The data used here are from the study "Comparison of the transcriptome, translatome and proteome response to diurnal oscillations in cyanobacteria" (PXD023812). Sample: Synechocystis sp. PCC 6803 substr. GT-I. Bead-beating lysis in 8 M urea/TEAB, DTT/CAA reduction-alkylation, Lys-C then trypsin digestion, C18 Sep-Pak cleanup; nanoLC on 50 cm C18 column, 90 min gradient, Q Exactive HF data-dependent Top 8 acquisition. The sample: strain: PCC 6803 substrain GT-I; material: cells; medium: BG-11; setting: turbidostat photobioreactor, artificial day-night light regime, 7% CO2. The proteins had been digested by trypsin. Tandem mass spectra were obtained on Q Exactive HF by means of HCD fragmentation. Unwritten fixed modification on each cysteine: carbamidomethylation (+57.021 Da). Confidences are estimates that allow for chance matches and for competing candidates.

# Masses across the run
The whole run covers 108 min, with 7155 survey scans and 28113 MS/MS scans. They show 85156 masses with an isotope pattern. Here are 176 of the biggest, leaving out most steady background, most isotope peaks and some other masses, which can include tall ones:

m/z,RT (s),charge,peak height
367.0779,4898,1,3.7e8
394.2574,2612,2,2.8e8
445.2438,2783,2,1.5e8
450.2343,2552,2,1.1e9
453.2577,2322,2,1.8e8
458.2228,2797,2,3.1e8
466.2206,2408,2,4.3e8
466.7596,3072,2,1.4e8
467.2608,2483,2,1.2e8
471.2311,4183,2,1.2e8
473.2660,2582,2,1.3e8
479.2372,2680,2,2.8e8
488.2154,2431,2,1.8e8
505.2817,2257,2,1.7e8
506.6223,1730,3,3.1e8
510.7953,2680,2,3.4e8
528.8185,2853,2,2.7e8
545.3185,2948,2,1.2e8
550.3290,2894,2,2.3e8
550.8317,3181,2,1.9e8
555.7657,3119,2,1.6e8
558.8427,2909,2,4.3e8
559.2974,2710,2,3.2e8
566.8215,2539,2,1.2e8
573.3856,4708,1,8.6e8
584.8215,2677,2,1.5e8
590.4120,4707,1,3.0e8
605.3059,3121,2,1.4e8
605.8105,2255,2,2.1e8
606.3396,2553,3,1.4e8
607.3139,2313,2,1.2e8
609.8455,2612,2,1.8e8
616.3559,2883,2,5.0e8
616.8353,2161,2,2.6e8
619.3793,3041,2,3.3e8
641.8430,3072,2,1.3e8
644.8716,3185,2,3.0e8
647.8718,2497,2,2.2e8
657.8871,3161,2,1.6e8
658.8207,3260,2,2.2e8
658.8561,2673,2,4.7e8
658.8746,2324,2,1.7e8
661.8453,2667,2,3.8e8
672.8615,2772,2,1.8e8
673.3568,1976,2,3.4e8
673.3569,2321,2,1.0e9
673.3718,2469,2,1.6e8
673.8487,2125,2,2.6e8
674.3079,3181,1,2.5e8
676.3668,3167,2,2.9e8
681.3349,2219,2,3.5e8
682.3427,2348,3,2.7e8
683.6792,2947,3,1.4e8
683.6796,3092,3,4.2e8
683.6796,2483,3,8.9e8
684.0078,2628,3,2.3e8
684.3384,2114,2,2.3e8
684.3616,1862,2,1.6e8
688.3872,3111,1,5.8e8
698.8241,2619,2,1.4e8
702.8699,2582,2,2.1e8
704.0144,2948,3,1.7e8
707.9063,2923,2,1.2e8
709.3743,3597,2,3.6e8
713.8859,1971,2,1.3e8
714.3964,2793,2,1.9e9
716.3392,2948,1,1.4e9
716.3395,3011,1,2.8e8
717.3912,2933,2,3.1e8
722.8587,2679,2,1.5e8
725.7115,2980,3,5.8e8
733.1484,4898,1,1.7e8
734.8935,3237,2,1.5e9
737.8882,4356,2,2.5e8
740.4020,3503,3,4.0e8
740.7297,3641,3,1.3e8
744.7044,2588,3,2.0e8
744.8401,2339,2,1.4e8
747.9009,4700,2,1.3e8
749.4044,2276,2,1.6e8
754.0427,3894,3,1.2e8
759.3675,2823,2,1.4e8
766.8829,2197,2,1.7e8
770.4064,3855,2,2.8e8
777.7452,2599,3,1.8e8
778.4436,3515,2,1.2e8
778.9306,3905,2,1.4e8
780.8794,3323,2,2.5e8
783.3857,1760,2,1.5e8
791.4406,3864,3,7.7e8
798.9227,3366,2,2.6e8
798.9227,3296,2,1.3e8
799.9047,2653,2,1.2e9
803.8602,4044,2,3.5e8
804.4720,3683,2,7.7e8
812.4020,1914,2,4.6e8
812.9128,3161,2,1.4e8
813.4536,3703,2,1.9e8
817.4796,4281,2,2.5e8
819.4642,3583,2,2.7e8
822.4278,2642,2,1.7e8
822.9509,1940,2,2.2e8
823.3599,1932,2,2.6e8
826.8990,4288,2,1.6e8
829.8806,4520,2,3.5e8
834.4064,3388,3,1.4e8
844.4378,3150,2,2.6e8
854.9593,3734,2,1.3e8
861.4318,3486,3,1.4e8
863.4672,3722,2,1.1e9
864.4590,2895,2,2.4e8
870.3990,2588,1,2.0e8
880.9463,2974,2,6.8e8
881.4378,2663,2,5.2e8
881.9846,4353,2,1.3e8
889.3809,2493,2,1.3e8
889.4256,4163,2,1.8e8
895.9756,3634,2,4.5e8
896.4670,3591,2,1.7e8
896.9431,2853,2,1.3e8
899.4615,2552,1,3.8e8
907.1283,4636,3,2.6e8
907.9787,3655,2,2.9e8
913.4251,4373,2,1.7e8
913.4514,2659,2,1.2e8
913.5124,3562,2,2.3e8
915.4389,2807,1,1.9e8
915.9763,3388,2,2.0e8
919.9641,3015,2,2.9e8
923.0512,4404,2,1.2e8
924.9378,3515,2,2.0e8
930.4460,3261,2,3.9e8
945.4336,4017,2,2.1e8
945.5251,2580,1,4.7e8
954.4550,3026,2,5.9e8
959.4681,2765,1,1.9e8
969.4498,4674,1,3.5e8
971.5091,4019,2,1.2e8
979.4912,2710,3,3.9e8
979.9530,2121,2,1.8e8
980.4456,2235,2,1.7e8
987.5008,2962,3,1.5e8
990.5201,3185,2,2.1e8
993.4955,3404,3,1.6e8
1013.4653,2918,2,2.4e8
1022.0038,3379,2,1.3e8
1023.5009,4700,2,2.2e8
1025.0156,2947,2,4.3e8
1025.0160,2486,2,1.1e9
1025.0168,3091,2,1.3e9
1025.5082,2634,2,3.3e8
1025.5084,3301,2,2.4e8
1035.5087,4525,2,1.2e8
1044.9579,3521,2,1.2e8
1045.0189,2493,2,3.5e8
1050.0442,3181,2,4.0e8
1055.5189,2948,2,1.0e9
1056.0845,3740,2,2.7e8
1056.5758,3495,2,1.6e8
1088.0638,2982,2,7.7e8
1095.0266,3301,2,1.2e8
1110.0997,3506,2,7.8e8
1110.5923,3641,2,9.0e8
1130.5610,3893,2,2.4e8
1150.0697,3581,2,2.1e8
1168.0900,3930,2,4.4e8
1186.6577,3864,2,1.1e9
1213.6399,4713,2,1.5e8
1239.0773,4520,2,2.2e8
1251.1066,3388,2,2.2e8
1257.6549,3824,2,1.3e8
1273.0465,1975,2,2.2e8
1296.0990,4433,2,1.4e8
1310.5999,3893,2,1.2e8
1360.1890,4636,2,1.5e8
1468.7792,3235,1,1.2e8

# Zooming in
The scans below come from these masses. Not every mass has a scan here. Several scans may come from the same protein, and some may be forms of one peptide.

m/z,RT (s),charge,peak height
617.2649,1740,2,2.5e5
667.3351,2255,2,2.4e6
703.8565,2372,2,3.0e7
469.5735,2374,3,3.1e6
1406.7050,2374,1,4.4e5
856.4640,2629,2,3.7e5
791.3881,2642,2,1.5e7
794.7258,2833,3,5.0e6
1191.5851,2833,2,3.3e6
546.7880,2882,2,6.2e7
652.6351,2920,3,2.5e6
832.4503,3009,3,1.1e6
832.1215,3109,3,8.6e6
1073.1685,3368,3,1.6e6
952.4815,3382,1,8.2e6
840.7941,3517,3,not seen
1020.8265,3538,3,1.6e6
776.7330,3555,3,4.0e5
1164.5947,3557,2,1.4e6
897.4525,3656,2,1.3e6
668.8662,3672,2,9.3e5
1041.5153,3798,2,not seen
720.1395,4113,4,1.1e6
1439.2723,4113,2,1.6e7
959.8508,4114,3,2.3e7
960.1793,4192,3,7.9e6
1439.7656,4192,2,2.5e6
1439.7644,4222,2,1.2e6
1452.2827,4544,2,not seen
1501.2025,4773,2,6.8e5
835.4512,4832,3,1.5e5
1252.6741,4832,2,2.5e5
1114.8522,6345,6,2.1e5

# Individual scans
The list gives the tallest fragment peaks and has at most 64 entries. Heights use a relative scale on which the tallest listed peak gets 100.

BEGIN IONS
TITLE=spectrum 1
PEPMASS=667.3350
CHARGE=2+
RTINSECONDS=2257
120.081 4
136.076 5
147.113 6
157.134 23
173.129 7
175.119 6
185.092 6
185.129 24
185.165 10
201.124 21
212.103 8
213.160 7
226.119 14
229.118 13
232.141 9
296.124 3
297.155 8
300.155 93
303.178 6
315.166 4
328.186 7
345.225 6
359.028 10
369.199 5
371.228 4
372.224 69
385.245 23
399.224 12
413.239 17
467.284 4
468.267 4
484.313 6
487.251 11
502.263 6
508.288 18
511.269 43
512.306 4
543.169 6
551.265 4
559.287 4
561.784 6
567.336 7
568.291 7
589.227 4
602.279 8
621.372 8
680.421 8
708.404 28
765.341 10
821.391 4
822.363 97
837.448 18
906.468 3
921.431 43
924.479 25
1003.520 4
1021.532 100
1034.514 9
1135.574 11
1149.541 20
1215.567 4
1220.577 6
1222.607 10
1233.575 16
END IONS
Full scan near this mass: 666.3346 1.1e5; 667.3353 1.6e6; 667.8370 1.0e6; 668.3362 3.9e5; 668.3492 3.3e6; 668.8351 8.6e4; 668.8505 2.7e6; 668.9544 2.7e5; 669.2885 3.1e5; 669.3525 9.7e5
Suggested sequence: LADLVGYDDPQK
Conf.: firm, 99%
Fragment assignments: y(7) (822.363) | b(3) (300.155) | y(3) (372.224) | y(8) (921.431) | b(2) (185.129) | a(4) (385.245) | a(2) (157.134) | internal DL-CO (201.124) | y(10) (1149.541) | b(4) (413.239) | internal PQ (226.119) | internal DL (229.118) | internal ADLV (399.224) | y(4) (487.251) | internal LV-CO (185.165) | y(6) (765.341) | y(9) (1034.514) | y(5) (602.279) | internal LV (213.160) | internal DLV (328.186) | a(5) (484.313) | y(11) (1220.577) | y(1) (147.113) | imm Y (136.076) | b(5) (512.306)

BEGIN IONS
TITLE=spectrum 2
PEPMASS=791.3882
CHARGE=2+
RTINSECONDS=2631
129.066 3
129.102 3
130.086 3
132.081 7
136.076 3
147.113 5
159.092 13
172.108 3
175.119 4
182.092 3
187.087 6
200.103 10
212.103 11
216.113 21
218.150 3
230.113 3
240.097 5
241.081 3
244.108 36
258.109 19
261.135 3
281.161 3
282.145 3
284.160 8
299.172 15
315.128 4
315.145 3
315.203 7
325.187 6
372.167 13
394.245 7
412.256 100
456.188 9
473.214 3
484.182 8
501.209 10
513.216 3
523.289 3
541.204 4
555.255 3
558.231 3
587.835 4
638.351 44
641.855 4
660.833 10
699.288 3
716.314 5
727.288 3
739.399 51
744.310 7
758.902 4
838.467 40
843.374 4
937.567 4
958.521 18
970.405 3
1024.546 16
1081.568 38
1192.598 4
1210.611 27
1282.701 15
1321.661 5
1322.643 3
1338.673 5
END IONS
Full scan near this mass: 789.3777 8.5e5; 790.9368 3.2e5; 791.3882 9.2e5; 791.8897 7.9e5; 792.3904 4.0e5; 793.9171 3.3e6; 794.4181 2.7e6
Suggested sequence: GWQEGWVTPEPPAK
Conf.: firm, 99%
Fragment assignments: y(4) (412.256) | y(7) (739.399) | y(6) (638.351) | y(8) (838.467) | y(10) (1081.568) | b(2) (244.108) | y(11) (1210.611) | a(2) (216.113) | internal QE (258.109) | y(9) (1024.546) | b(3) (372.167) | imm W (159.092) | b(4) (501.209) | y(12)-H2O 2+ (660.833) | b(4)-NH3 (484.182) | y(4)-H2O (394.245) | y(3) (315.203) | b(6) (744.310) | a(6) (716.314) | y(1) (147.113) | y(12) (1338.673) | internal QE-H2O (240.097) | b(5)-NH3 (541.204) | internal QEG (315.128) | b(7) (843.374) | y(11)-H2O (1192.598) | b(5) (558.231) | a(4) (473.214) | internal QE-CO (230.113) | y(1)-H2O (129.102) | y(1)-NH3 (130.086) | internal WQ (315.145) | y(2) (218.150) | b(6)-NH3 (727.288) | y(5)-H2O (523.289)

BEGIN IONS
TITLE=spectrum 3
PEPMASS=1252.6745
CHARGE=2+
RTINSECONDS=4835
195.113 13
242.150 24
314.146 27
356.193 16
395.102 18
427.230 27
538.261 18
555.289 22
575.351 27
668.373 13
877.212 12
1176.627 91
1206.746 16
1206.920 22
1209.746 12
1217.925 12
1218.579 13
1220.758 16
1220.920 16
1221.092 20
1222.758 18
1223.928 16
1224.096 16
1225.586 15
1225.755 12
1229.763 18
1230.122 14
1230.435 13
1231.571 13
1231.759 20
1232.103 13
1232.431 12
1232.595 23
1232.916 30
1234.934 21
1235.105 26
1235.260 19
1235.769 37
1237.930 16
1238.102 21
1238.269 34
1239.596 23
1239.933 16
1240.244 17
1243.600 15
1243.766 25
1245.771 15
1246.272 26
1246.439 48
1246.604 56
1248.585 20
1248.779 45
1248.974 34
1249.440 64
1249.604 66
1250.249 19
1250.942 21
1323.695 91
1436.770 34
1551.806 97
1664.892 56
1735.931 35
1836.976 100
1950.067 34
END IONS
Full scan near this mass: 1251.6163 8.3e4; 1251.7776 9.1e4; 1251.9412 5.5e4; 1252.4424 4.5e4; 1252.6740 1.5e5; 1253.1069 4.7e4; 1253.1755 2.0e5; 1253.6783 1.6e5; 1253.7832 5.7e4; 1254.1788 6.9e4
Suggested sequence: LQNAQITAIDIFPEFLDVLSTR
Conf.: firm, 99%
Fragment assignments: y(16) (1836.976) | y(13) (1551.806) | y(11) (1323.695) | y(10) (1176.627) | y(14) (1664.892) | y(15) (1735.931) | y(17) (1950.067) | y(12) (1436.770) | internal QNA (314.146) | b(4) (427.230) | y(5) (575.351) | b(2) (242.150) | b(5) (555.289) | b(5)-NH3 (538.261) | b(3) (356.193) | b(6) (668.373)

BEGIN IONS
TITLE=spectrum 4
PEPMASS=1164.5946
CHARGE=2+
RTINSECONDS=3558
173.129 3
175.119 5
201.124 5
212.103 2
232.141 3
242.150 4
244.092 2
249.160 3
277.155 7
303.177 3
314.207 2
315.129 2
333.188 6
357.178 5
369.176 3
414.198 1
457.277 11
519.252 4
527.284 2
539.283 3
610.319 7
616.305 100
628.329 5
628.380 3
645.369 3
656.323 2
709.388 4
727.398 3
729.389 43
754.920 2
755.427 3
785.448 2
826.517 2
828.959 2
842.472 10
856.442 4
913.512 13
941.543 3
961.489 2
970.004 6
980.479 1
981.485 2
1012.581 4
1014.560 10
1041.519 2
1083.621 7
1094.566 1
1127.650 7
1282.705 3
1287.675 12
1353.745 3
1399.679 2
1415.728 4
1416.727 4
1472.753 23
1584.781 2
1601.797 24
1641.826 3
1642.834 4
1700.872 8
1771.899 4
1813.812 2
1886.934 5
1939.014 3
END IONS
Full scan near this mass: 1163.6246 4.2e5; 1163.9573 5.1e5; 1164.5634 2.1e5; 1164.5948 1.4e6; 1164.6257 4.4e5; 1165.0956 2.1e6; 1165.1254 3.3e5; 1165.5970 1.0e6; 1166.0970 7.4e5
Suggested sequence: SILQDAVEGQCLTAILPGETGR
Conf.: firm, 99%
Fragment assignments: y(6) (616.305) | y(7) (729.389) | y(15) (1601.797) | y(14) (1472.753) | y(9) (913.512) | y(12) (1287.675) | y(8) (842.472) | y(10) (1014.560) | y(16) (1700.872) | b(6)-H2O (610.319) | y(11) (1127.650) | y(3) (333.188) | b(6) (628.329) | b(2) (201.124) | y(18) (1886.934) | y(1) (175.119) | internal LQD (357.178) | y(13) iso1 (1416.727) | internal LQ (242.150) | y(17) (1771.899) | b(8) (856.442) | b(7)-H2O (709.388) | y(13) (1415.728) | y(5) (519.252) | a(2) (173.129) | b(5)-H2O (539.283) | b(7) (727.398) | y(2) (232.141) | y(15)-NH3 (1584.781) | b(3) (314.207) | internal QD (244.092) | internal QDA (315.129) | b(10) (1041.519) | internal QDAV (414.198)
Looks chimeric with: YLLPSICGAAQQLQSQLPNVK/2 at m/z 1164.62, with b(2) (277.155) | y(4) (457.277) | y(7) (785.448) | y(11) (1282.705) | y(12) (1353.745) | y(18) (1939.014)

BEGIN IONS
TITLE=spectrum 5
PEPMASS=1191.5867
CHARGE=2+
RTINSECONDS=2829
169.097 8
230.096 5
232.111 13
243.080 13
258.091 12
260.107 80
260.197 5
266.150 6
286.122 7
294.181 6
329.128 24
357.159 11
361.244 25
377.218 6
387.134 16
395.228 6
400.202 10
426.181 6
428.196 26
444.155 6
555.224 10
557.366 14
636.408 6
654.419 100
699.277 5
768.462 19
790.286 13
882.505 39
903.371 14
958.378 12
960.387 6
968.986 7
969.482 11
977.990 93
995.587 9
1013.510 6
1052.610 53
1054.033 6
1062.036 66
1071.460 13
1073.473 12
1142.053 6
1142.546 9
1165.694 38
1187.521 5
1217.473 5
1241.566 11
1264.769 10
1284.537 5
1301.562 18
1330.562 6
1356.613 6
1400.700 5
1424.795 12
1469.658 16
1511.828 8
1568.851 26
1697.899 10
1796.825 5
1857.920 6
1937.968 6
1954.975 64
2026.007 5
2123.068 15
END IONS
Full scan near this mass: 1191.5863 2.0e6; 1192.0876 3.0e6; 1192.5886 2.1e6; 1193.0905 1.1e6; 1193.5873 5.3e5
Suggested sequence: VCPAPCEGSCVLGINNPPVTIK
Conf.: firm, 99%
Fragment assignments: y(6) (654.419) | y(18) 2+ (977.990) | b(2) (260.107) | y(20) 2+ (1062.036) | y(18) (1954.975) | y(10) (1052.610) | y(8) (882.505) | y(11) (1165.694) | y(15) (1568.851) | b(4) (428.196) | y(3) (361.244) | internal CPA (329.128) | y(7) (768.462) | internal PCE (387.134) | y(20) (2123.068) | y(5) (557.366) | a(2) (232.111) | internal CP (258.091) | b(9) (958.378) | y(13) (1424.795) | b(3) (357.159) | y(18)-NH3 2+ (969.482) | y(16) (1697.899) | a(4) (400.202) | y(12) (1264.769) | internal PAPCE (555.224) | y(21) 2+ iso1 (1142.546) | y(9) (995.587) | internal PA (169.097) | y(14) (1511.828) | y(18)-H2O 2+ (968.986) | b(12) (1330.562) | internal PCEG (444.155) | y(19) 2+ (1013.510) | internal PAP (266.150) | y(17) (1857.920) | internal CPAP (426.181) | y(6)-H2O (636.408) | y(21) 2+ (1142.053) | internal PPV (294.181) | internal PPVT (395.228) | internal CP-CO (230.096) | y(2) (260.197) | b(11) (1217.473) | y(19) (2026.007)

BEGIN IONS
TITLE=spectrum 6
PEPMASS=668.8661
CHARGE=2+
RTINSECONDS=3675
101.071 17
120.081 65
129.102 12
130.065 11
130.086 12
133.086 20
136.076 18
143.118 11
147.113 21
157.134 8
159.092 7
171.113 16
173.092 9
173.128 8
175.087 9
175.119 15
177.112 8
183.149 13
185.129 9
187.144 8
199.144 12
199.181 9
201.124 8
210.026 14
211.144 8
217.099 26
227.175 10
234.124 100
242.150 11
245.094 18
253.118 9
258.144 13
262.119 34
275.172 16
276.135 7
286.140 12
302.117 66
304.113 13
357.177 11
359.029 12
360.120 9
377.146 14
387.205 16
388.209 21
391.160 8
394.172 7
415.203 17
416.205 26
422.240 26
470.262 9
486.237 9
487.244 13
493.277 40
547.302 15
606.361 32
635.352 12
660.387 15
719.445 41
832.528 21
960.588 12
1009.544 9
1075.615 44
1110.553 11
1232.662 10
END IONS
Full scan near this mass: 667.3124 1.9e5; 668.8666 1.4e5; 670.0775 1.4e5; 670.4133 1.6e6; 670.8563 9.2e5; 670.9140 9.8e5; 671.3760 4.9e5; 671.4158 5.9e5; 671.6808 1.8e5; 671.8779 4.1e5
Suggested sequence: NFDQLLLAFQK
Conf.: firm, 99%
Fragment assignments: a(2) (234.124) | imm F (120.081) | y(9) (1075.615) | y(6) (719.445) | y(4) (493.277) | b(2) (262.119) | y(5) (606.361) | y(3) (422.240) | y(1) (147.113) | y(7) (832.528) | b(2)-NH3 (245.094) | imm Q (101.071) | y(2) (275.172) | b(3) (377.146) | y(2)-NH3 (258.144) | y(8) (960.588) | y(1)-H2O (129.102) | y(1)-NH3 (130.086) | internal QL (242.150) | internal DQL (357.177) | internal LL (227.175) | b(3)-NH3 (360.120) | internal LL-CO (199.181) | internal LA (185.129) | internal DQLL (470.262) | internal LA-CO (157.134) | internal FDQ (391.160) | internal FQ (276.135)

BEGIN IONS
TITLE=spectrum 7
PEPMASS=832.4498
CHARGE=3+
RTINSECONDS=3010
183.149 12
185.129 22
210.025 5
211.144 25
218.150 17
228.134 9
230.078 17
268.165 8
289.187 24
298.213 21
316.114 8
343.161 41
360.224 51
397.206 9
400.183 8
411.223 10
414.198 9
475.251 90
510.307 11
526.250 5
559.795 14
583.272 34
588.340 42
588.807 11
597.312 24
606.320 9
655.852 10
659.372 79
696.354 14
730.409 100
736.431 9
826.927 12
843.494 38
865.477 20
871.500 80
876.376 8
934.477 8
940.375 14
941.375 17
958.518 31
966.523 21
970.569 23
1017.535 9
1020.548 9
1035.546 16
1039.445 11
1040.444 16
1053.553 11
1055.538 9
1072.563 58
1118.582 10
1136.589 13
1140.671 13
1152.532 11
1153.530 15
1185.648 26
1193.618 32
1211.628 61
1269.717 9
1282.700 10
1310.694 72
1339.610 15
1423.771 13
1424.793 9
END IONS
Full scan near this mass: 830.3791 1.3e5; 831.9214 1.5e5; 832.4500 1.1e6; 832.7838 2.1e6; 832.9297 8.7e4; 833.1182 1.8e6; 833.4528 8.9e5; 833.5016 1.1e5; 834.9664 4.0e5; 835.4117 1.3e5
Suggested sequence: ALIITHSETSTGVLNDLAAIN[+0.9840]AAAK
Conf.: firm, 99%
Fragment assignments: y(8) (730.409) | y(5) (475.251) | y(7) (659.372) | b(13) (1310.694) | b(12) (1211.628) | y(11) (1072.563) | y(4) (360.224) | y(6) (588.340) | internal LND (343.161) | y(9) (843.494) | b(12)-H2O (1193.618) | y(10) (958.518) | y(12) (1185.648) | b(12)-H2O 2+ (597.312) | y(3) (289.187) | b(2) (185.129) | b(9) (966.523) | b(3) (298.213) | b(8) (865.477) | internal ND (230.078) | y(2) (218.150) | b(10)-H2O (1035.546) | b(11)-H2O (1136.589) | b(14) (1423.771) | b(16) 2+ (826.927) | b(10) (1053.553) | a(13) (1282.700) | b(13) 2+ (655.852) | internal LN (228.134) | b(12) 2+ (606.320) | internal NDLA (414.198) | b(7) (736.431) | y(11)-NH3 (1055.538)

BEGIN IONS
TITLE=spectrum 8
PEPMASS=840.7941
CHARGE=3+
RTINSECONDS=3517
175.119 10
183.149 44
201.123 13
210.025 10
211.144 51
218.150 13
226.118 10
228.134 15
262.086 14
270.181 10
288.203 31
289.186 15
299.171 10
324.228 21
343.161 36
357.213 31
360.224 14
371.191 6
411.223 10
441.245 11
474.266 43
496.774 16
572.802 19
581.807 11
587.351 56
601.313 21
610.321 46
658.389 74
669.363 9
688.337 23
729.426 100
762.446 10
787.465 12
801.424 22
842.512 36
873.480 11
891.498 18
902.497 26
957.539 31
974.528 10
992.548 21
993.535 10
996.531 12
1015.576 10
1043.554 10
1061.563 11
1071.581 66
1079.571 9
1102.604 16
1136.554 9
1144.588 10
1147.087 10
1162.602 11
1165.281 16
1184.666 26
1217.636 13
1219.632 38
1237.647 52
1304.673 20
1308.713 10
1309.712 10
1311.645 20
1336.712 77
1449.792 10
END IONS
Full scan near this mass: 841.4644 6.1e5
Against scan 7, the neutral mass is about 25.03 Da heavier. The peaks in common include scan 7's y(2), y(3) and y(4).
Suggested sequence: [+26.0157]-ALIITHSETSTGVLNDLAAINAAAK
Conf.: fair, 70%
Fragment assignments: y(8) (729.426) | b(13) (1336.712) | y(7) (658.389) | y(11) (1071.581) | y(6) (587.351) | b(12) (1237.647) | b(2) (211.144) | b(12)-H2O 2+ (610.321) | a(2) (183.149) | y(5) (474.266) | b(12)-H2O (1219.632) | y(9) (842.512) | internal LND (343.161) | y(10) (957.539) | y(12) (1184.666) | b(3) (324.228) | b(9) (992.548) | b(8) (891.498) | b(9) 2+ (496.774) | internal LN (228.134) | y(3) (289.186) | y(4) (360.224) | y(2)-NH3 (201.123) | y(2) (218.150) | b(10)-H2O (1061.563) | b(8)-H2O (873.480) | b(11)-H2O 2+ (581.807) | b(11)-H2O (1162.602) | b(7) (762.446) | a(13) iso1 (1309.712) | internal AIN (299.171) | b(9)-H2O (974.528) | a(13) (1308.713) | b(14) (1449.792) | internal GVL (270.181) | b(10) (1079.571) | internal DLAA (371.191)

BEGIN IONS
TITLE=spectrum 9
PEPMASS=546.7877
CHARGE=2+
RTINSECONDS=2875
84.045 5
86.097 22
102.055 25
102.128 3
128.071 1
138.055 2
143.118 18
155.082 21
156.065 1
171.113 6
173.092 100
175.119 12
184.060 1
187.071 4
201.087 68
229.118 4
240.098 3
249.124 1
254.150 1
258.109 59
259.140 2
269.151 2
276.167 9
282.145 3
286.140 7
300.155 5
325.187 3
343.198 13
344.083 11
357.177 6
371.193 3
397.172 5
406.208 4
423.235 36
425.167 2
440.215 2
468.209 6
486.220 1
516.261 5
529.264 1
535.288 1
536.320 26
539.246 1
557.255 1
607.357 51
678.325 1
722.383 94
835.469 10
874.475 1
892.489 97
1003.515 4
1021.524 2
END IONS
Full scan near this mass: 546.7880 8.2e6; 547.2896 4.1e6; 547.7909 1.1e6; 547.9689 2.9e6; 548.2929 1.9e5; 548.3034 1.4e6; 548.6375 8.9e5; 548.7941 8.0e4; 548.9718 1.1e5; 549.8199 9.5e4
Suggested sequence: AEGLDAIFTR
Conf.: firm, 99%
Fragment assignments: a(2) (173.092) | y(8) (892.489) | y(6) (722.383) | b(2) (201.087) | b(3) (258.109) | y(5) (607.357) | y(3) (423.235) | y(4) (536.320) | imm E (102.055) | imm L/I (86.097) | internal GL-CO (143.118) | a(4) (343.198) | y(1) (175.119) | y(7) (835.469) | y(2) (276.167) | internal GLD (286.140) | b(5)-H2O (468.209) | internal GL (171.113) | internal GLDA (357.177) | imm E-H2O (84.045) | internal EGL (300.155) | internal EG (187.071) | y(3)-NH3 (406.208) | y(9)-H2O (1003.515) | internal LD (229.118) | internal EGL-H2O (282.145) | b(4) (371.193) | b(3)-H2O (240.098) | y(9) (1021.524) | y(2)-NH3 (259.140) | y(8)-H2O (874.475) | b(6) (557.255) | internal FT (249.124) | a(6) (529.264) | b(5) (486.220) | b(6)-H2O (539.246)

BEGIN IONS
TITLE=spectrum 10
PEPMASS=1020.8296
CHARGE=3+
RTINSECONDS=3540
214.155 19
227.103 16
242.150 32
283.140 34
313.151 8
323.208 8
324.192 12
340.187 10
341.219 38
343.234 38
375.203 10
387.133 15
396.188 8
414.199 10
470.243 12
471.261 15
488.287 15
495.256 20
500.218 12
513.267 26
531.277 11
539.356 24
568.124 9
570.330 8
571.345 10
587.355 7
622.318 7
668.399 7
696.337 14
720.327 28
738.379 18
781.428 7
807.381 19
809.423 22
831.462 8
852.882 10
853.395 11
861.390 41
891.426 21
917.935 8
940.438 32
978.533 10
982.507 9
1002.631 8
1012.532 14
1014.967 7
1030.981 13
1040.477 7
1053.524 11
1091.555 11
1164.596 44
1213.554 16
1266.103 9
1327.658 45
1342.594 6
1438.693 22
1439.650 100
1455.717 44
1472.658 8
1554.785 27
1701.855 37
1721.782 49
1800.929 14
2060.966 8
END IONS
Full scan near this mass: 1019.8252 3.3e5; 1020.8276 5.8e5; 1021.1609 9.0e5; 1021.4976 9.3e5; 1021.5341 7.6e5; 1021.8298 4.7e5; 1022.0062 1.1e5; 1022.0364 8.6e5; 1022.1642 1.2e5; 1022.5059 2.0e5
Suggested sequence: TGATTVPVLCPELPGQPECISDSSEIFR
Conf.: good, 90%
Fragment assignments: y(12) (1439.650) | y(15) (1721.782) | y(15) 2+ (861.390) | b(17)-NH3 (1701.855) | internal PGQ (283.140) | y(8) (940.438) | y(12) 2+ (720.327) | b(6)-H2O (513.267) | y(6) (738.379) | y(10) (1213.554) | internal CPE (387.133) | internal PVLCPE (696.337) | y(18) 2+ (1030.981) | internal LCPE (500.218) | internal PVLC (470.243) | b(6) (531.277) | y(9) (1053.524) | internal PEL (340.187) | b(5)-H2O (414.199) | y(15)-NH3 2+ (852.882) | b(10)-H2O (982.507) | b(4)-H2O (313.151) | y(16) 2+ (917.935) | y(18) (2060.966) | internal PELPGQ (622.318) | y(11) (1342.594)
Looks chimeric with: QLVFVQYGEFYEPVPVK/2 at m/z 1021.54, with b(2) (242.150) | b(3) (341.219) | y(3) (343.234) | b(4) (488.287) | y(5) (539.356) | b(5) (587.355) | y(6) (668.399) | y(7) (831.462) | y(8) (978.533) | y(10) (1164.596) | y(11) (1327.658) | y(12) (1455.717) | y(13) (1554.785) | y(15) (1800.929)

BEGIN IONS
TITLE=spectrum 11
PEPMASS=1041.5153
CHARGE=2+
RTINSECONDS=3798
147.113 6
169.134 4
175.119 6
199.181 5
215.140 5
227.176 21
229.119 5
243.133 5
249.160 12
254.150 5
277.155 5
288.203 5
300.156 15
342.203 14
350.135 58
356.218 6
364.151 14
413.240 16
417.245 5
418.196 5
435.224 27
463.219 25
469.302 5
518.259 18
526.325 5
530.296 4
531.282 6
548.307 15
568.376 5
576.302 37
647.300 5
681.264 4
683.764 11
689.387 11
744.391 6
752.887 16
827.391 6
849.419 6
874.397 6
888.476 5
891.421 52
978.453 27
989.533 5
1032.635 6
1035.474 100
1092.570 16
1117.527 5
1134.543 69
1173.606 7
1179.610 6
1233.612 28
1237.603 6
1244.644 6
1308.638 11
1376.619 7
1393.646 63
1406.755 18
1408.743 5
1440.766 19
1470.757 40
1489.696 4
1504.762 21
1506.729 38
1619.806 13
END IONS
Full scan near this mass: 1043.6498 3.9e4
Suggested sequence: YADLLLCVVGSPFENQEK
Conf.: firm, 99%
Fragment assignments: y(9) (1035.474) | y(10) (1134.543) | y(12) (1393.646) | b(3) (350.135) | y(7) (891.421) | y(13) (1506.729) | b(5) (576.302) | y(11) (1233.612) | y(8) (978.453) | a(4) (435.224) | b(4) (463.219) | internal LL (227.176) | y(4) (518.259) | internal ADLL (413.240) | a(5) (548.307) | internal ADL (300.156) | internal DLL (342.203) | y(14) (1619.806) | b(6) (689.387) | b(11)-H2O (1173.606) | y(12)-NH3 (1376.619) | y(7)-NH3 (874.397) | b(7) (849.419) | y(1) (147.113) | internal DL (229.119) | y(5) (647.300) | internal LL-CO (199.181) | y(13)-NH3 (1489.696)

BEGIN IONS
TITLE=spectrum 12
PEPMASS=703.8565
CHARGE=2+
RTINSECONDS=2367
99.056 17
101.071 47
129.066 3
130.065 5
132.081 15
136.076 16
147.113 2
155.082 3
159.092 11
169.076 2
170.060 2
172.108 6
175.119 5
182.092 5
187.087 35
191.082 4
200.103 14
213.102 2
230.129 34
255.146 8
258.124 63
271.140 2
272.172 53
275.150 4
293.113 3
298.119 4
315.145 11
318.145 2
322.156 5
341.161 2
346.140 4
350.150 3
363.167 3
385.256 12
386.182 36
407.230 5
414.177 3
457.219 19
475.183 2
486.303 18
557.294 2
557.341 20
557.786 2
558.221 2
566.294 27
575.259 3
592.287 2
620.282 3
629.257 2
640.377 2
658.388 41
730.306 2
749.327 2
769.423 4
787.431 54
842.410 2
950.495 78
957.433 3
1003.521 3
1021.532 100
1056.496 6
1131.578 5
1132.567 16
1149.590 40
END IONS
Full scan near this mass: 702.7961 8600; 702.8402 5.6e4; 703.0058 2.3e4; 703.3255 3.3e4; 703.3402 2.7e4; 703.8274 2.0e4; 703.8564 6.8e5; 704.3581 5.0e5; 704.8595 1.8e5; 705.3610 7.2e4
Suggested sequence: AWQAYETATIPR
Conf.: firm, 99%
Fragment assignments: y(9) (1021.532) | y(8) (950.495) | b(2) (258.124) | y(7) (787.431) | y(2) (272.172) | imm Q (101.071) | y(6) (658.388) | y(10) (1149.590) | b(3) (386.182) | a(2) (230.129) | y(10)-H2O 2+ (566.294) | y(5) (557.341) | b(4) (457.219) | y(4) (486.303) | y(10)-NH3 (1132.567) | imm Y (136.076) | internal QA (200.103) | y(3) (385.256) | imm W (159.092) | internal WQ (315.145) | y(2)-NH3 (255.146) | internal QA-CO (172.108) | y(1) (175.119) | y(10)-H2O (1131.578) | y(7)-H2O (769.423) | internal YE (293.113) | b(5) (620.282) | internal QAY (363.167) | y(9)-H2O (1003.521) | b(6) (749.327) | y(6)-H2O (640.377) | a(5) (592.287)

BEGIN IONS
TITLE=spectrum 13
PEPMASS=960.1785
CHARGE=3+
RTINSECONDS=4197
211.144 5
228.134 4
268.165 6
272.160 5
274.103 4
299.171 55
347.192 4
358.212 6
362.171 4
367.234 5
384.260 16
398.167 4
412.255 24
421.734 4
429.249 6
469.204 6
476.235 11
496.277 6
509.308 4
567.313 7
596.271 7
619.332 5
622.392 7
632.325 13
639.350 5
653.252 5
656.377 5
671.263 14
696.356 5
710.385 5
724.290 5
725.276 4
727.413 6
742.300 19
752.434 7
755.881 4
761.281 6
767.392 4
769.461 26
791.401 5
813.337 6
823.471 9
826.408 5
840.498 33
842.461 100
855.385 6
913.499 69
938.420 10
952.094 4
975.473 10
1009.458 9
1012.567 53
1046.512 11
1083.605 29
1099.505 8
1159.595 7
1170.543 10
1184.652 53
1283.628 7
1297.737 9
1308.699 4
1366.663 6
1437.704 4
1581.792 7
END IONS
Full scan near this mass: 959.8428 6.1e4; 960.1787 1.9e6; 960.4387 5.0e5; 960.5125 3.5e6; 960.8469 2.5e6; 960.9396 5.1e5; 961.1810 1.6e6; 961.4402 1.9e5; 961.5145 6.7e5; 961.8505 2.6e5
Suggested sequence: ALNLPLFAPDNAASN[+0.9840]AITAVAPLGVEAEK
Conf.: good, 90%
Fragment assignments: y(8) (842.461) | y(9) (913.499) | b(3) (299.171) | y(10) (1012.567) | y(12) (1184.652) | b(8) (840.498) | y(11) (1083.605) | b(7) (769.461) | b(4) (412.255) | a(4) (384.260) | y(6) (632.325) | y(4) (476.235) | b(8)-NH3 (823.471) | y(13) (1297.737) | b(16) (1581.792) | internal PLGVEA (567.313) | b(7)-NH3 (752.434) | b(6) (622.392) | internal PLGVE (496.277) | internal PLFA (429.249) | internal PLF (358.212) | internal PDNAA (469.204) | internal VAP (268.165) | internal PLGV (367.234) | internal TAV (272.160) | internal LP (211.144) | b(5) (509.308) | y(8) 2+ (421.734) | internal ASN[+0.9840] (274.103) | y(3) (347.192) | internal LN (228.134) | internal APDN (398.167) | b(13) (1308.699)

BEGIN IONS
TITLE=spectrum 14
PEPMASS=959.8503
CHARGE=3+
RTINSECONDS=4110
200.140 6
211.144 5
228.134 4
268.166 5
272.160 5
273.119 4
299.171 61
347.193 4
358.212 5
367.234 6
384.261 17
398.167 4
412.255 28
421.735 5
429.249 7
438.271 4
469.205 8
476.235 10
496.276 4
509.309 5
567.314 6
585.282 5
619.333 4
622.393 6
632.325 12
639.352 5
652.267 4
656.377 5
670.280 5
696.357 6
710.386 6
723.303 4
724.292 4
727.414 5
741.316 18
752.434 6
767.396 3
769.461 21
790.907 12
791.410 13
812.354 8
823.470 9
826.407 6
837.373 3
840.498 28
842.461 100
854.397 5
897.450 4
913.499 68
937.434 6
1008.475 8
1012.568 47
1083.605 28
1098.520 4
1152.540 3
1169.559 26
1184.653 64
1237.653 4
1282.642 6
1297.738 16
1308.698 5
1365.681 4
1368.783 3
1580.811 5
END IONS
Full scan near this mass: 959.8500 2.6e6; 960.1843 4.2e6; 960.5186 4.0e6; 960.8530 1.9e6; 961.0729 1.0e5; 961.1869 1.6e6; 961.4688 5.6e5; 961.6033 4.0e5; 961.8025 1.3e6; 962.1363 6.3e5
Relative to scan 13, this peptide measures about 0.98 Da lighter. The peaks in common include that scan's y(6), y(8), y(8) 2+, y(9), y(10), y(11), y(12) and y(13). Moved by the same mass: that scan's b(16) to 1580.811.
Suggested sequence: ALNLPLFAPDNAASNAITAVAPLGVEAEK
Conf.: firm, 99%
Fragment assignments: y(8) (842.461) | y(9) (913.499) | y(12) (1184.653) | b(3) (299.171) | y(10) (1012.568) | b(8) (840.498) | b(4) (412.255) | y(11) (1083.605) | b(7) (769.461) | a(4) (384.261) | y(13) (1297.738) | y(6) (632.325) | y(4) (476.235) | b(8)-NH3 (823.470) | internal PDNAA (469.205) | internal PLFA (429.249) | internal PLGVEA (567.314) | b(6) (622.393) | internal PLGV (367.234) | internal LN-CO (200.140) | b(7)-NH3 (752.434) | internal PLF (358.212) | b(16) (1580.811) | internal VAP (268.166) | b(13) (1308.698) | b(5) (509.309) | y(8) 2+ (421.735) | internal TAV (272.160) | internal LP (211.144) | internal ASN (273.119) | internal PLGVE (496.276) | internal LN (228.134) | internal APDN (398.167) | y(3) (347.193) | internal LNLP (438.271) | b(12) (1237.653) | y(14) (1368.783)

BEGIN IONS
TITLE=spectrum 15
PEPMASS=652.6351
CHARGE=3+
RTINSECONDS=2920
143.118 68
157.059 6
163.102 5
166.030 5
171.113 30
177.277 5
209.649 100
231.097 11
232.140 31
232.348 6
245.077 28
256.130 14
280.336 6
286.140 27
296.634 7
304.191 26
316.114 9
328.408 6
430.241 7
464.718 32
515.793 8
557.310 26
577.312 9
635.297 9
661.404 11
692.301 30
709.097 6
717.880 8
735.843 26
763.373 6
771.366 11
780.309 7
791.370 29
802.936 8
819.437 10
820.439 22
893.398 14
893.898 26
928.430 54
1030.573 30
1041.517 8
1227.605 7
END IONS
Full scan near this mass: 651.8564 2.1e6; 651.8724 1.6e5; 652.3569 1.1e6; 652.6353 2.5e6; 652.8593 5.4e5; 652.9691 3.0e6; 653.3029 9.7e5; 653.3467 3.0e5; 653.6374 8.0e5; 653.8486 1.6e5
Suggested sequence: AVDEAGADWIHVDVMDGR
Conf.: firm, 99%
Fragment assignments: a(2) (143.118) | y(8) (928.430) | y(8) 2+ (464.718) | y(2) (232.140) | b(2) (171.113) | y(6) (692.301) | y(7) (791.370) | internal DE (245.077) | b(3) (286.140) | y(13) 2+ (735.843) | y(16) 2+ iso1 (893.898) | y(16) 2+ (893.398) | y(4)-NH3 2+ (231.097) | y(14) 2+ (771.366) | internal DEA (316.114) | y(9) (1041.517) | y(10) (1227.605)

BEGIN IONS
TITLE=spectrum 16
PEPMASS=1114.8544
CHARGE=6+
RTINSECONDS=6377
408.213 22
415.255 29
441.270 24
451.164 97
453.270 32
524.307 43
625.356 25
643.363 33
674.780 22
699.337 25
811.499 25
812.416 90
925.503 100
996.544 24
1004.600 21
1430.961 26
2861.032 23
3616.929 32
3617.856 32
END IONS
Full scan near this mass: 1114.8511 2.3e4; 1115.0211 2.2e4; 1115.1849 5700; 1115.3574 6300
Suggested sequence: no peptide assigned

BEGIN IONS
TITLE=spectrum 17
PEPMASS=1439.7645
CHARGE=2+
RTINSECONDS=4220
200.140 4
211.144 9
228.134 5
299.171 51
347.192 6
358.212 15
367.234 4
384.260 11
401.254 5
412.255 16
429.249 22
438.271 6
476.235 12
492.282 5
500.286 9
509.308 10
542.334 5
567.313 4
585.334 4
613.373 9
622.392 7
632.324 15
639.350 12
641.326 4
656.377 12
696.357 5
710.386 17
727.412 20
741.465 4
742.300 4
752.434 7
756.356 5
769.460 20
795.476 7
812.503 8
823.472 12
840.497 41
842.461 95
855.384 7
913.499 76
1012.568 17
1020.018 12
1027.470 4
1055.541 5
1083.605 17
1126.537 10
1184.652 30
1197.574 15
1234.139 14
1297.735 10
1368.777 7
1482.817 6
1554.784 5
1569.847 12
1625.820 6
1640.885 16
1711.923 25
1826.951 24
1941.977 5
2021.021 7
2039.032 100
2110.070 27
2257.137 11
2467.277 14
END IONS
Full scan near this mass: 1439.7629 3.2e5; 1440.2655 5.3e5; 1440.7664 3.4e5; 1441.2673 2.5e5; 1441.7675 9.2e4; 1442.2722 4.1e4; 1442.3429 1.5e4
The same neutral mass as scan 13, at another charge and at about the same time. A modification may sit on another residue here, which would move the fragments between the two sites. Recurring here: scan 13's y(4), y(6), y(8), y(9), y(10), y(11), y(12) and y(13).
Suggested sequence: ALNLPLFAPDN[+0.9840]AASNAITAVAPLGVEAEK
Conf.: firm, 99%
Fragment assignments: y(21) (2039.032) | y(8) (842.461) | y(9) (913.499) | b(3) (299.171) | b(8) (840.497) | y(12) (1184.652) | y(22) (2110.070) | y(18) (1711.923) | y(19) (1826.951) | internal PLFA (429.249) | b(7) (769.460) | y(10) (1012.568) | y(11) (1083.605) | y(17) (1640.885) | b(4) (412.255) | y(6) (632.324) | internal PLF (358.212) | y(25) 2+ (1234.139) | y(25) (2467.277) | y(21) 2+ (1020.018) | y(16) (1569.847) | b(8)-NH3 (823.472) | y(4) (476.235) | a(4) (384.260) | y(23) (2257.137) | y(13) (1297.735) | b(5) (509.308) | internal LP (211.144) | a(8) (812.503) | b(6) (622.392) | y(14) (1368.777) | b(7)-NH3 (752.434) | y(21)-H2O (2021.021) | y(3) (347.192) | y(15) (1482.817) | internal LNLP (438.271) | b(5)-NH3 (492.282) | y(20) (1941.977) | y(22) 2+ (1055.541) | internal LN (228.134) | internal PLFAPD (641.326) | internal PLGV (367.234) | internal PLGVEA (567.313) | internal LN-CO (200.140) | a(7) (741.465)

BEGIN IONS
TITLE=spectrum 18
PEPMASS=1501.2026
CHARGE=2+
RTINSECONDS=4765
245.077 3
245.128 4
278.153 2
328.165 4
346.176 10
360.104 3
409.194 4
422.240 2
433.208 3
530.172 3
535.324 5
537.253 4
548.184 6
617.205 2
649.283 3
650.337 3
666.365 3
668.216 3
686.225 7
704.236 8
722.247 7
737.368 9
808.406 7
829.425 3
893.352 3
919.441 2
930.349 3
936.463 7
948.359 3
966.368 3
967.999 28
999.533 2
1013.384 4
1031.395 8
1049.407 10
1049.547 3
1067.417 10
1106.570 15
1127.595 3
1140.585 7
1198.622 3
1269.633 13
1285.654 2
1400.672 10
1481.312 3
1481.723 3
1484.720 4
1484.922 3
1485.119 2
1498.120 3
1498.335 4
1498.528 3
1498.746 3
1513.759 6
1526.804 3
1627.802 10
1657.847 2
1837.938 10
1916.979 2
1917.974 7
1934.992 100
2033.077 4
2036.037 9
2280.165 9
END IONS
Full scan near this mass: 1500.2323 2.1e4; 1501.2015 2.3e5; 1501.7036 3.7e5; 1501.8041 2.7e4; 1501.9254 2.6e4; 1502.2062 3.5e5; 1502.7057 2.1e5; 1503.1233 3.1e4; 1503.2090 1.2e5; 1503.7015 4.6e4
Suggested sequence: STDEDSSPFTPPINLMYGLQASLQMMK
Conf.: firm, 99%
Fragment assignments: y(17) (1934.992) | y(17) 2+ (967.999) | y(10) (1106.570) | y(11) (1269.633) | b(10)-H2O (1049.407) | y(12) (1400.672) | y(14) (1627.802) | y(16) (1837.938) | b(10) (1067.417) | internal PFT (346.176) | y(20) (2280.165) | y(18) (2036.037) | y(6) (737.368) | b(7)-H2O (704.236) | y(17)-NH3 (1917.974) | y(7) (808.406) | y(8) (936.463) | y(20) 2+ (1140.585) | b(7) (722.247) | y(13) (1513.759) | b(5) (548.184) | internal PPINL (535.324) | internal PFT-H2O (328.165) | y(3) (409.194) | y(4) (537.253) | internal PF (245.128) | internal PPINLM (666.365) | internal DED (360.104) | b(9) (966.368) | internal SPFT (433.208) | b(9)-H2O (948.359) | y(5) (650.337) | internal DE (245.077) | y(9) (1049.547) | b(5)-H2O (530.172) | b(6)-H2O (617.205) | y(17)-H2O (1916.979) | y(2) (278.153) | y(8)-NH3 (919.441) | internal PPIN (422.240)

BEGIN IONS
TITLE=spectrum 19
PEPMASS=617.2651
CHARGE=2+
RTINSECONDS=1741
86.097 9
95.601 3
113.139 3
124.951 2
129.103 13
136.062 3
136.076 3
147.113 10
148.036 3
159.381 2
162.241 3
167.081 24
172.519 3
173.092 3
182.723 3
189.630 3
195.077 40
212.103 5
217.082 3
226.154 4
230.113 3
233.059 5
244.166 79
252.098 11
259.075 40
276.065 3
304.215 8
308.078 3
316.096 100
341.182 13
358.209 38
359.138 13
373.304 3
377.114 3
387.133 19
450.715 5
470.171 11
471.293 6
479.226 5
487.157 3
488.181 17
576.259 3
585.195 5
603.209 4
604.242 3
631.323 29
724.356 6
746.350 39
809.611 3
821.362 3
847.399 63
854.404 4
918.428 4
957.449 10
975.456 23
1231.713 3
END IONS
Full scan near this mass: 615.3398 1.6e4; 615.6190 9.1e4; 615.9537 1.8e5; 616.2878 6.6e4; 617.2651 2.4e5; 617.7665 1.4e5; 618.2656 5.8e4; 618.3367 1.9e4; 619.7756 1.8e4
Suggested sequence: [-17.0265]-QM[+15.9949]GATDCINPK
Conf.: firm, 99%
Fragment assignments: b(3) (316.096) | y(2) (244.166) | y(7) (847.399) | b(2) (259.075) | b(2)-CH4SO (195.077) | y(6) (746.350) | y(3) (358.209) | y(5) (631.323) | y(9) (975.456) | b(4) (387.133) | b(5) (488.181) | a(4) (359.138) | y(3)-NH3 (341.182) | y(1)-H2O (129.103) | b(5)-H2O (470.171) | b(3)-CH4SO (252.098) | y(9)-H2O (957.449) | y(1) (147.113) | imm L/I (86.097) | y(4) (471.293) | y(8)-H2O 2+ (450.715) | internal NP (212.103) | b(6)-H2O (585.195) | y(9)-H2O 2+ (479.226) | b(6) (603.209) | y(2)-H2O (226.154) | y(8) (918.428) | internal DC (276.065) | internal TDC (377.114) | internal GAT (230.113) | internal AT (173.092) | internal TD (217.082)

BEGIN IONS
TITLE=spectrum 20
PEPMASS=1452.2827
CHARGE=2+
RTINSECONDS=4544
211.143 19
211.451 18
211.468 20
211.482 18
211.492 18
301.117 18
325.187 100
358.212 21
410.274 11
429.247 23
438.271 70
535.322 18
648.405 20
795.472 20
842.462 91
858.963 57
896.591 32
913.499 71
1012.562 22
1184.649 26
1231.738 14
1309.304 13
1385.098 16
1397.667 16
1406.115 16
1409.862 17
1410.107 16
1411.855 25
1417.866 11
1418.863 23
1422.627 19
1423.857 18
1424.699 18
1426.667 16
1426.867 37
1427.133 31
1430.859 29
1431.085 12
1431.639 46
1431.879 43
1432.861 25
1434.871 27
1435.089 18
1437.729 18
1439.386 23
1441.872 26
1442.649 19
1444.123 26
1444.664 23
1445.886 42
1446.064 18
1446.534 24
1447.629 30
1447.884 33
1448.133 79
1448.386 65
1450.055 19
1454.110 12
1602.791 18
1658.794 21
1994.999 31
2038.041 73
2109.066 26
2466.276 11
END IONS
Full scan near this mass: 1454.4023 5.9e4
Suggested sequence: [+26.0157]-ALNLPLFAPDNAASNAITAVAPLGVEAEK
Conf.: tentative, 40%
Fragment assignments: b(3) (325.187) | y(8) (842.462) | y(21) (2038.041) | y(9) (913.499) | b(4) (438.271) | y(12) (1184.649) | y(22) (2109.066) | internal PLFA (429.247) | y(10) (1012.562) | internal PLF (358.212) | b(7) (795.472) | b(6) (648.405) | b(2) (211.143) | b(5) (535.322) | y(25) (2466.276) | a(4) (410.274)

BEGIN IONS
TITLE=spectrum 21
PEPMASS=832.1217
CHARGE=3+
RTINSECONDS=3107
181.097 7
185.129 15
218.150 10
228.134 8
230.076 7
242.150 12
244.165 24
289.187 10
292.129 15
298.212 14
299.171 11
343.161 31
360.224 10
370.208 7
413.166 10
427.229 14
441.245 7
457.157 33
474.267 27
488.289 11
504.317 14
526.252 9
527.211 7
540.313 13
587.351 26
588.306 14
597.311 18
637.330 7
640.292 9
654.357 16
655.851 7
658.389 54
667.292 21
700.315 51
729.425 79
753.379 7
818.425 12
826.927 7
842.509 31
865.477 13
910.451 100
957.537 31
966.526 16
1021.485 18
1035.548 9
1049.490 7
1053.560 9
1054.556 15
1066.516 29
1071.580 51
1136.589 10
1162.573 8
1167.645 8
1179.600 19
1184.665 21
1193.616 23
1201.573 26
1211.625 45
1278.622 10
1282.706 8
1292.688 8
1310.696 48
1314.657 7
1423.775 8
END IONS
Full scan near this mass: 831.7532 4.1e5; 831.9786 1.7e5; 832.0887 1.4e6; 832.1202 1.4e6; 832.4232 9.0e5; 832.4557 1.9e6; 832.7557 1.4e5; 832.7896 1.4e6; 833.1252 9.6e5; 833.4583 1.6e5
Against scan 7, this peptide measures about 0.98 Da lighter. Shared peaks include scan 7's b(12), b(13), b(13) 2+, b(14), b(16) 2+, y(2), y(3) and y(4). Moved by the same mass: scan 7's y(5) to 474.267, y(6) to 587.351, y(7) to 658.389, y(8) to 729.425, y(9) to 842.509.
Suggested sequence: ALIITHSETSTGVLNDLAAINAAAK
Conf.: firm, 99%
Fragment assignments: y(8) (729.425) | y(7) (658.389) | y(11) (1071.580) | b(13) (1310.696) | b(12) (1211.625) | internal LND (343.161) | y(9) (842.509) | y(10) (957.537) | y(5) (474.267) | y(6) (587.351) | b(12)-H2O (1193.616) | y(12) (1184.665) | b(12)-H2O 2+ (597.311) | b(9) (966.526) | b(2) (185.129) | y(11)-NH3 (1054.556) | b(3) (298.212) | b(8) (865.477) | internal AIN (299.171) | y(2) (218.150) | y(3) (289.187) | y(4) (360.224) | b(11)-H2O (1136.589) | b(10) (1053.560) | b(10)-H2O (1035.548) | y(12)-NH3 (1167.645) | b(14) (1423.775) | internal LN (228.134) | b(13)-H2O (1292.688) | a(13) (1282.706) | internal ND (230.076) | b(13) 2+ (655.851) | b(16) 2+ (826.927) | internal AAIN (370.208)
Looks chimeric with: IQNAINPDAELIYQPLPEDDPK/3 at m/z 831.76, with b(2) (242.150) | y(2) (244.165) | b(4) (427.229) | b(5) (540.313) | b(6) (654.357) | y(6) (700.315) | y(8) (910.451) | b(10) (1066.516) | b(11) (1179.600) | y(10) (1201.573) | y(11) (1314.657)

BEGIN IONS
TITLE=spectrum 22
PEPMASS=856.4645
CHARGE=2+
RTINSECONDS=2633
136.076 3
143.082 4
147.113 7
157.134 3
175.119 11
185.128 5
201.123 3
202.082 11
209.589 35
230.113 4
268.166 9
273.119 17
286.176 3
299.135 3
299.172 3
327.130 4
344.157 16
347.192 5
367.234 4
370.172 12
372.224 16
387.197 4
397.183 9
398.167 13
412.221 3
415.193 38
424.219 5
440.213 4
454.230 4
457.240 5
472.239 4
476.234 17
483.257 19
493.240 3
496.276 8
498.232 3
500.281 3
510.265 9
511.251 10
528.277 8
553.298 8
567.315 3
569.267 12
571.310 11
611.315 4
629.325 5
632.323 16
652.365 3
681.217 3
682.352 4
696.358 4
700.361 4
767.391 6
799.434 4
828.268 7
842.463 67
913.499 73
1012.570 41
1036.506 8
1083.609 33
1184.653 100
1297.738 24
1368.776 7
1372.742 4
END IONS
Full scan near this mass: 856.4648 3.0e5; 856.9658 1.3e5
Against scan 14, the neutral mass is about 1165.61 Da lighter. Recurring here: scan 14's y(6), y(8), y(9), y(10), y(11), y(12), y(13) and y(14). Shifted by that mass: scan 14's b(13) to 143.082 (b(2) here), b(16) to 415.193 (b(5) here).
Suggested sequence: AASNAITAVAPLGVEAEK
Conf.: firm, 99%
Fragment assignments: y(12) (1184.653) | y(9) (913.499) | y(8) (842.463) | y(10) (1012.570) | b(5) (415.193) | y(11) (1083.609) | y(13) (1297.738) | internal ASN (273.119) | y(4) (476.234) | y(6) (632.323) | b(4) (344.157) | b(5)-NH3 (398.167) | internal SN (202.082) | b(6)-NH3 (511.251) | internal VAP (268.166) | b(6)-H2O (510.265) | b(5)-H2O (397.183) | internal PLGVE (496.276) | b(6) (528.277) | y(1) (147.113) | y(14) (1368.776) | y(3) (347.192) | internal AI (185.128) | b(7) (629.325) | internal PLGV (367.234) | a(5) (387.197) | b(7)-H2O (611.315) | b(8) (700.361) | b(2) (143.082) | b(9) (799.434) | b(3) (230.113) | b(4)-NH3 (327.130) | b(8)-H2O (682.352) | internal NAI (299.172) | internal PLGVEA (567.315) | internal AIT (286.176) | internal AI-CO (157.134) | a(6) (500.281)

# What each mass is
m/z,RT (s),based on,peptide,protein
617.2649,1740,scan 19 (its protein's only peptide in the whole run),[-17.0265]-QM[+15.9949]GATDCINPK,frmA (rests on one peptide)
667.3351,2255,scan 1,LADLVGYDDPQK,Slr0930 protein (Q55502)
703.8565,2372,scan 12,AWQAYETATIPR,Soluble hydrogenase 42 kD subunit (P74281)
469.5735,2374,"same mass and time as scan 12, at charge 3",AWQAYETATIPR,Soluble hydrogenase 42 kD subunit (P74281)
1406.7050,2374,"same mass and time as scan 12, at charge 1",AWQAYETATIPR,Soluble hydrogenase 42 kD subunit (P74281)
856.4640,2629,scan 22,AASNAITAVAPLGVEAEK,Soluble hydrogenase 42 kD subunit (P74281)
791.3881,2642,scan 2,GWQEGWVTPEPPAK,gltD
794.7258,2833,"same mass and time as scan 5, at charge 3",VCPAPCEGSCVLGINNPPVTIK,gltD
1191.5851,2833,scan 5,VCPAPCEGSCVLGINNPPVTIK,gltD
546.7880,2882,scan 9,AEGLDAIFTR,Soluble hydrogenase 42 kD subunit (P74281)
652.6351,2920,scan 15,AVDEAGADWIHVDVMDGR,rpe
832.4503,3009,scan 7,ALIITHSETSTGVLNDLAAIN[+0.9840]AAAK,Soluble hydrogenase 42 kD subunit (P74281)
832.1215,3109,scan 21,ALIITHSETSTGVLNDLAAINAAAK,Soluble hydrogenase 42 kD subunit (P74281)
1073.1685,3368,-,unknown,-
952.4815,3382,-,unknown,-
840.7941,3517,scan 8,[+26.0157]-ALIITHSETSTGVLNDLAAINAAAK (uncertain),"Soluble hydrogenase 42 kD subunit (P74281), if the peptide is right"
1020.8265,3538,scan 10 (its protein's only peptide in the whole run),TGATTVPVLCPELPGQPECISDSSEIFR,Slr0236 protein (P72690) (rests on one peptide)
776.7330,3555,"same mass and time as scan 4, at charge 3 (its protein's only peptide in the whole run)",SILQDAVEGQCLTAILPGETGR,Slr0935 protein (P74300) (rests on one peptide)
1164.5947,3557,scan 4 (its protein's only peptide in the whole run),SILQDAVEGQCLTAILPGETGR,Slr0935 protein (P74300) (rests on one peptide)
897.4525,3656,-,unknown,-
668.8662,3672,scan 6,NFDQLLLAFQK,rfbU
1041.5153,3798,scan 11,YADLLLCVVGSPFENQEK,rfbU
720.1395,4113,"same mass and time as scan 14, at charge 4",ALNLPLFAPDNAASNAITAVAPLGVEAEK,Soluble hydrogenase 42 kD subunit (P74281)
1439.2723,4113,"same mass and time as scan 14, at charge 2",ALNLPLFAPDNAASNAITAVAPLGVEAEK,Soluble hydrogenase 42 kD subunit (P74281)
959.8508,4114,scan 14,ALNLPLFAPDNAASNAITAVAPLGVEAEK,Soluble hydrogenase 42 kD subunit (P74281)
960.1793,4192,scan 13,ALNLPLFAPDNAASN[+0.9840]AITAVAPLGVEAEK,Soluble hydrogenase 42 kD subunit (P74281)
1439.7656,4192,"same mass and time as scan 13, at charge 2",ALNLPLFAPDNAASN[+0.9840]AITAVAPLGVEAEK,Soluble hydrogenase 42 kD subunit (P74281)
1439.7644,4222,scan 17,ALNLPLFAPDN[+0.9840]AASNAITAVAPLGVEAEK,Soluble hydrogenase 42 kD subunit (P74281)
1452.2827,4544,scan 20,[+26.0157]-ALNLPLFAPDNAASNAITAVAPLGVEAEK (only a guess),"Soluble hydrogenase 42 kD subunit (P74281), if the peptide is right"
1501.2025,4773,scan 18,STDEDSSPFTPPINLMYGLQASLQMMK,Soluble hydrogenase 42 kD subunit (P74281)
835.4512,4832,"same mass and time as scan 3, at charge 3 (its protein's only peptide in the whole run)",LQNAQITAIDIFPEFLDVLSTR,Slr1117 protein (P72630) (rests on one peptide)
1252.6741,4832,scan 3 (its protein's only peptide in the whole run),LQNAQITAIDIFPEFLDVLSTR,Slr1117 protein (P72630) (rests on one peptide)
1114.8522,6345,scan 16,unknown,-

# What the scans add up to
- Scans 2 and 5: 2 peptides of NADH-glutamate synthase small subunit (gltD, P72762). These scans cover residues 105-126 and 136-149 of its 494 residues.
- Scans 6 and 11: 2 peptides of Mannosyltransferase B (rfbU, P72900). These scans cover residues 205-215 and 222-239 of its 367 residues.
- Scans 7, 9, 12, 13, 14, 17, 18, 21 and 22: 6 peptides of Soluble hydrogenase 42 kD subunit (sll1559, P74281). These scans cover residues 134-158, 211-222, 233-269 and 283-311 of its 384 residues. Scans 8 and 20 may belong here too.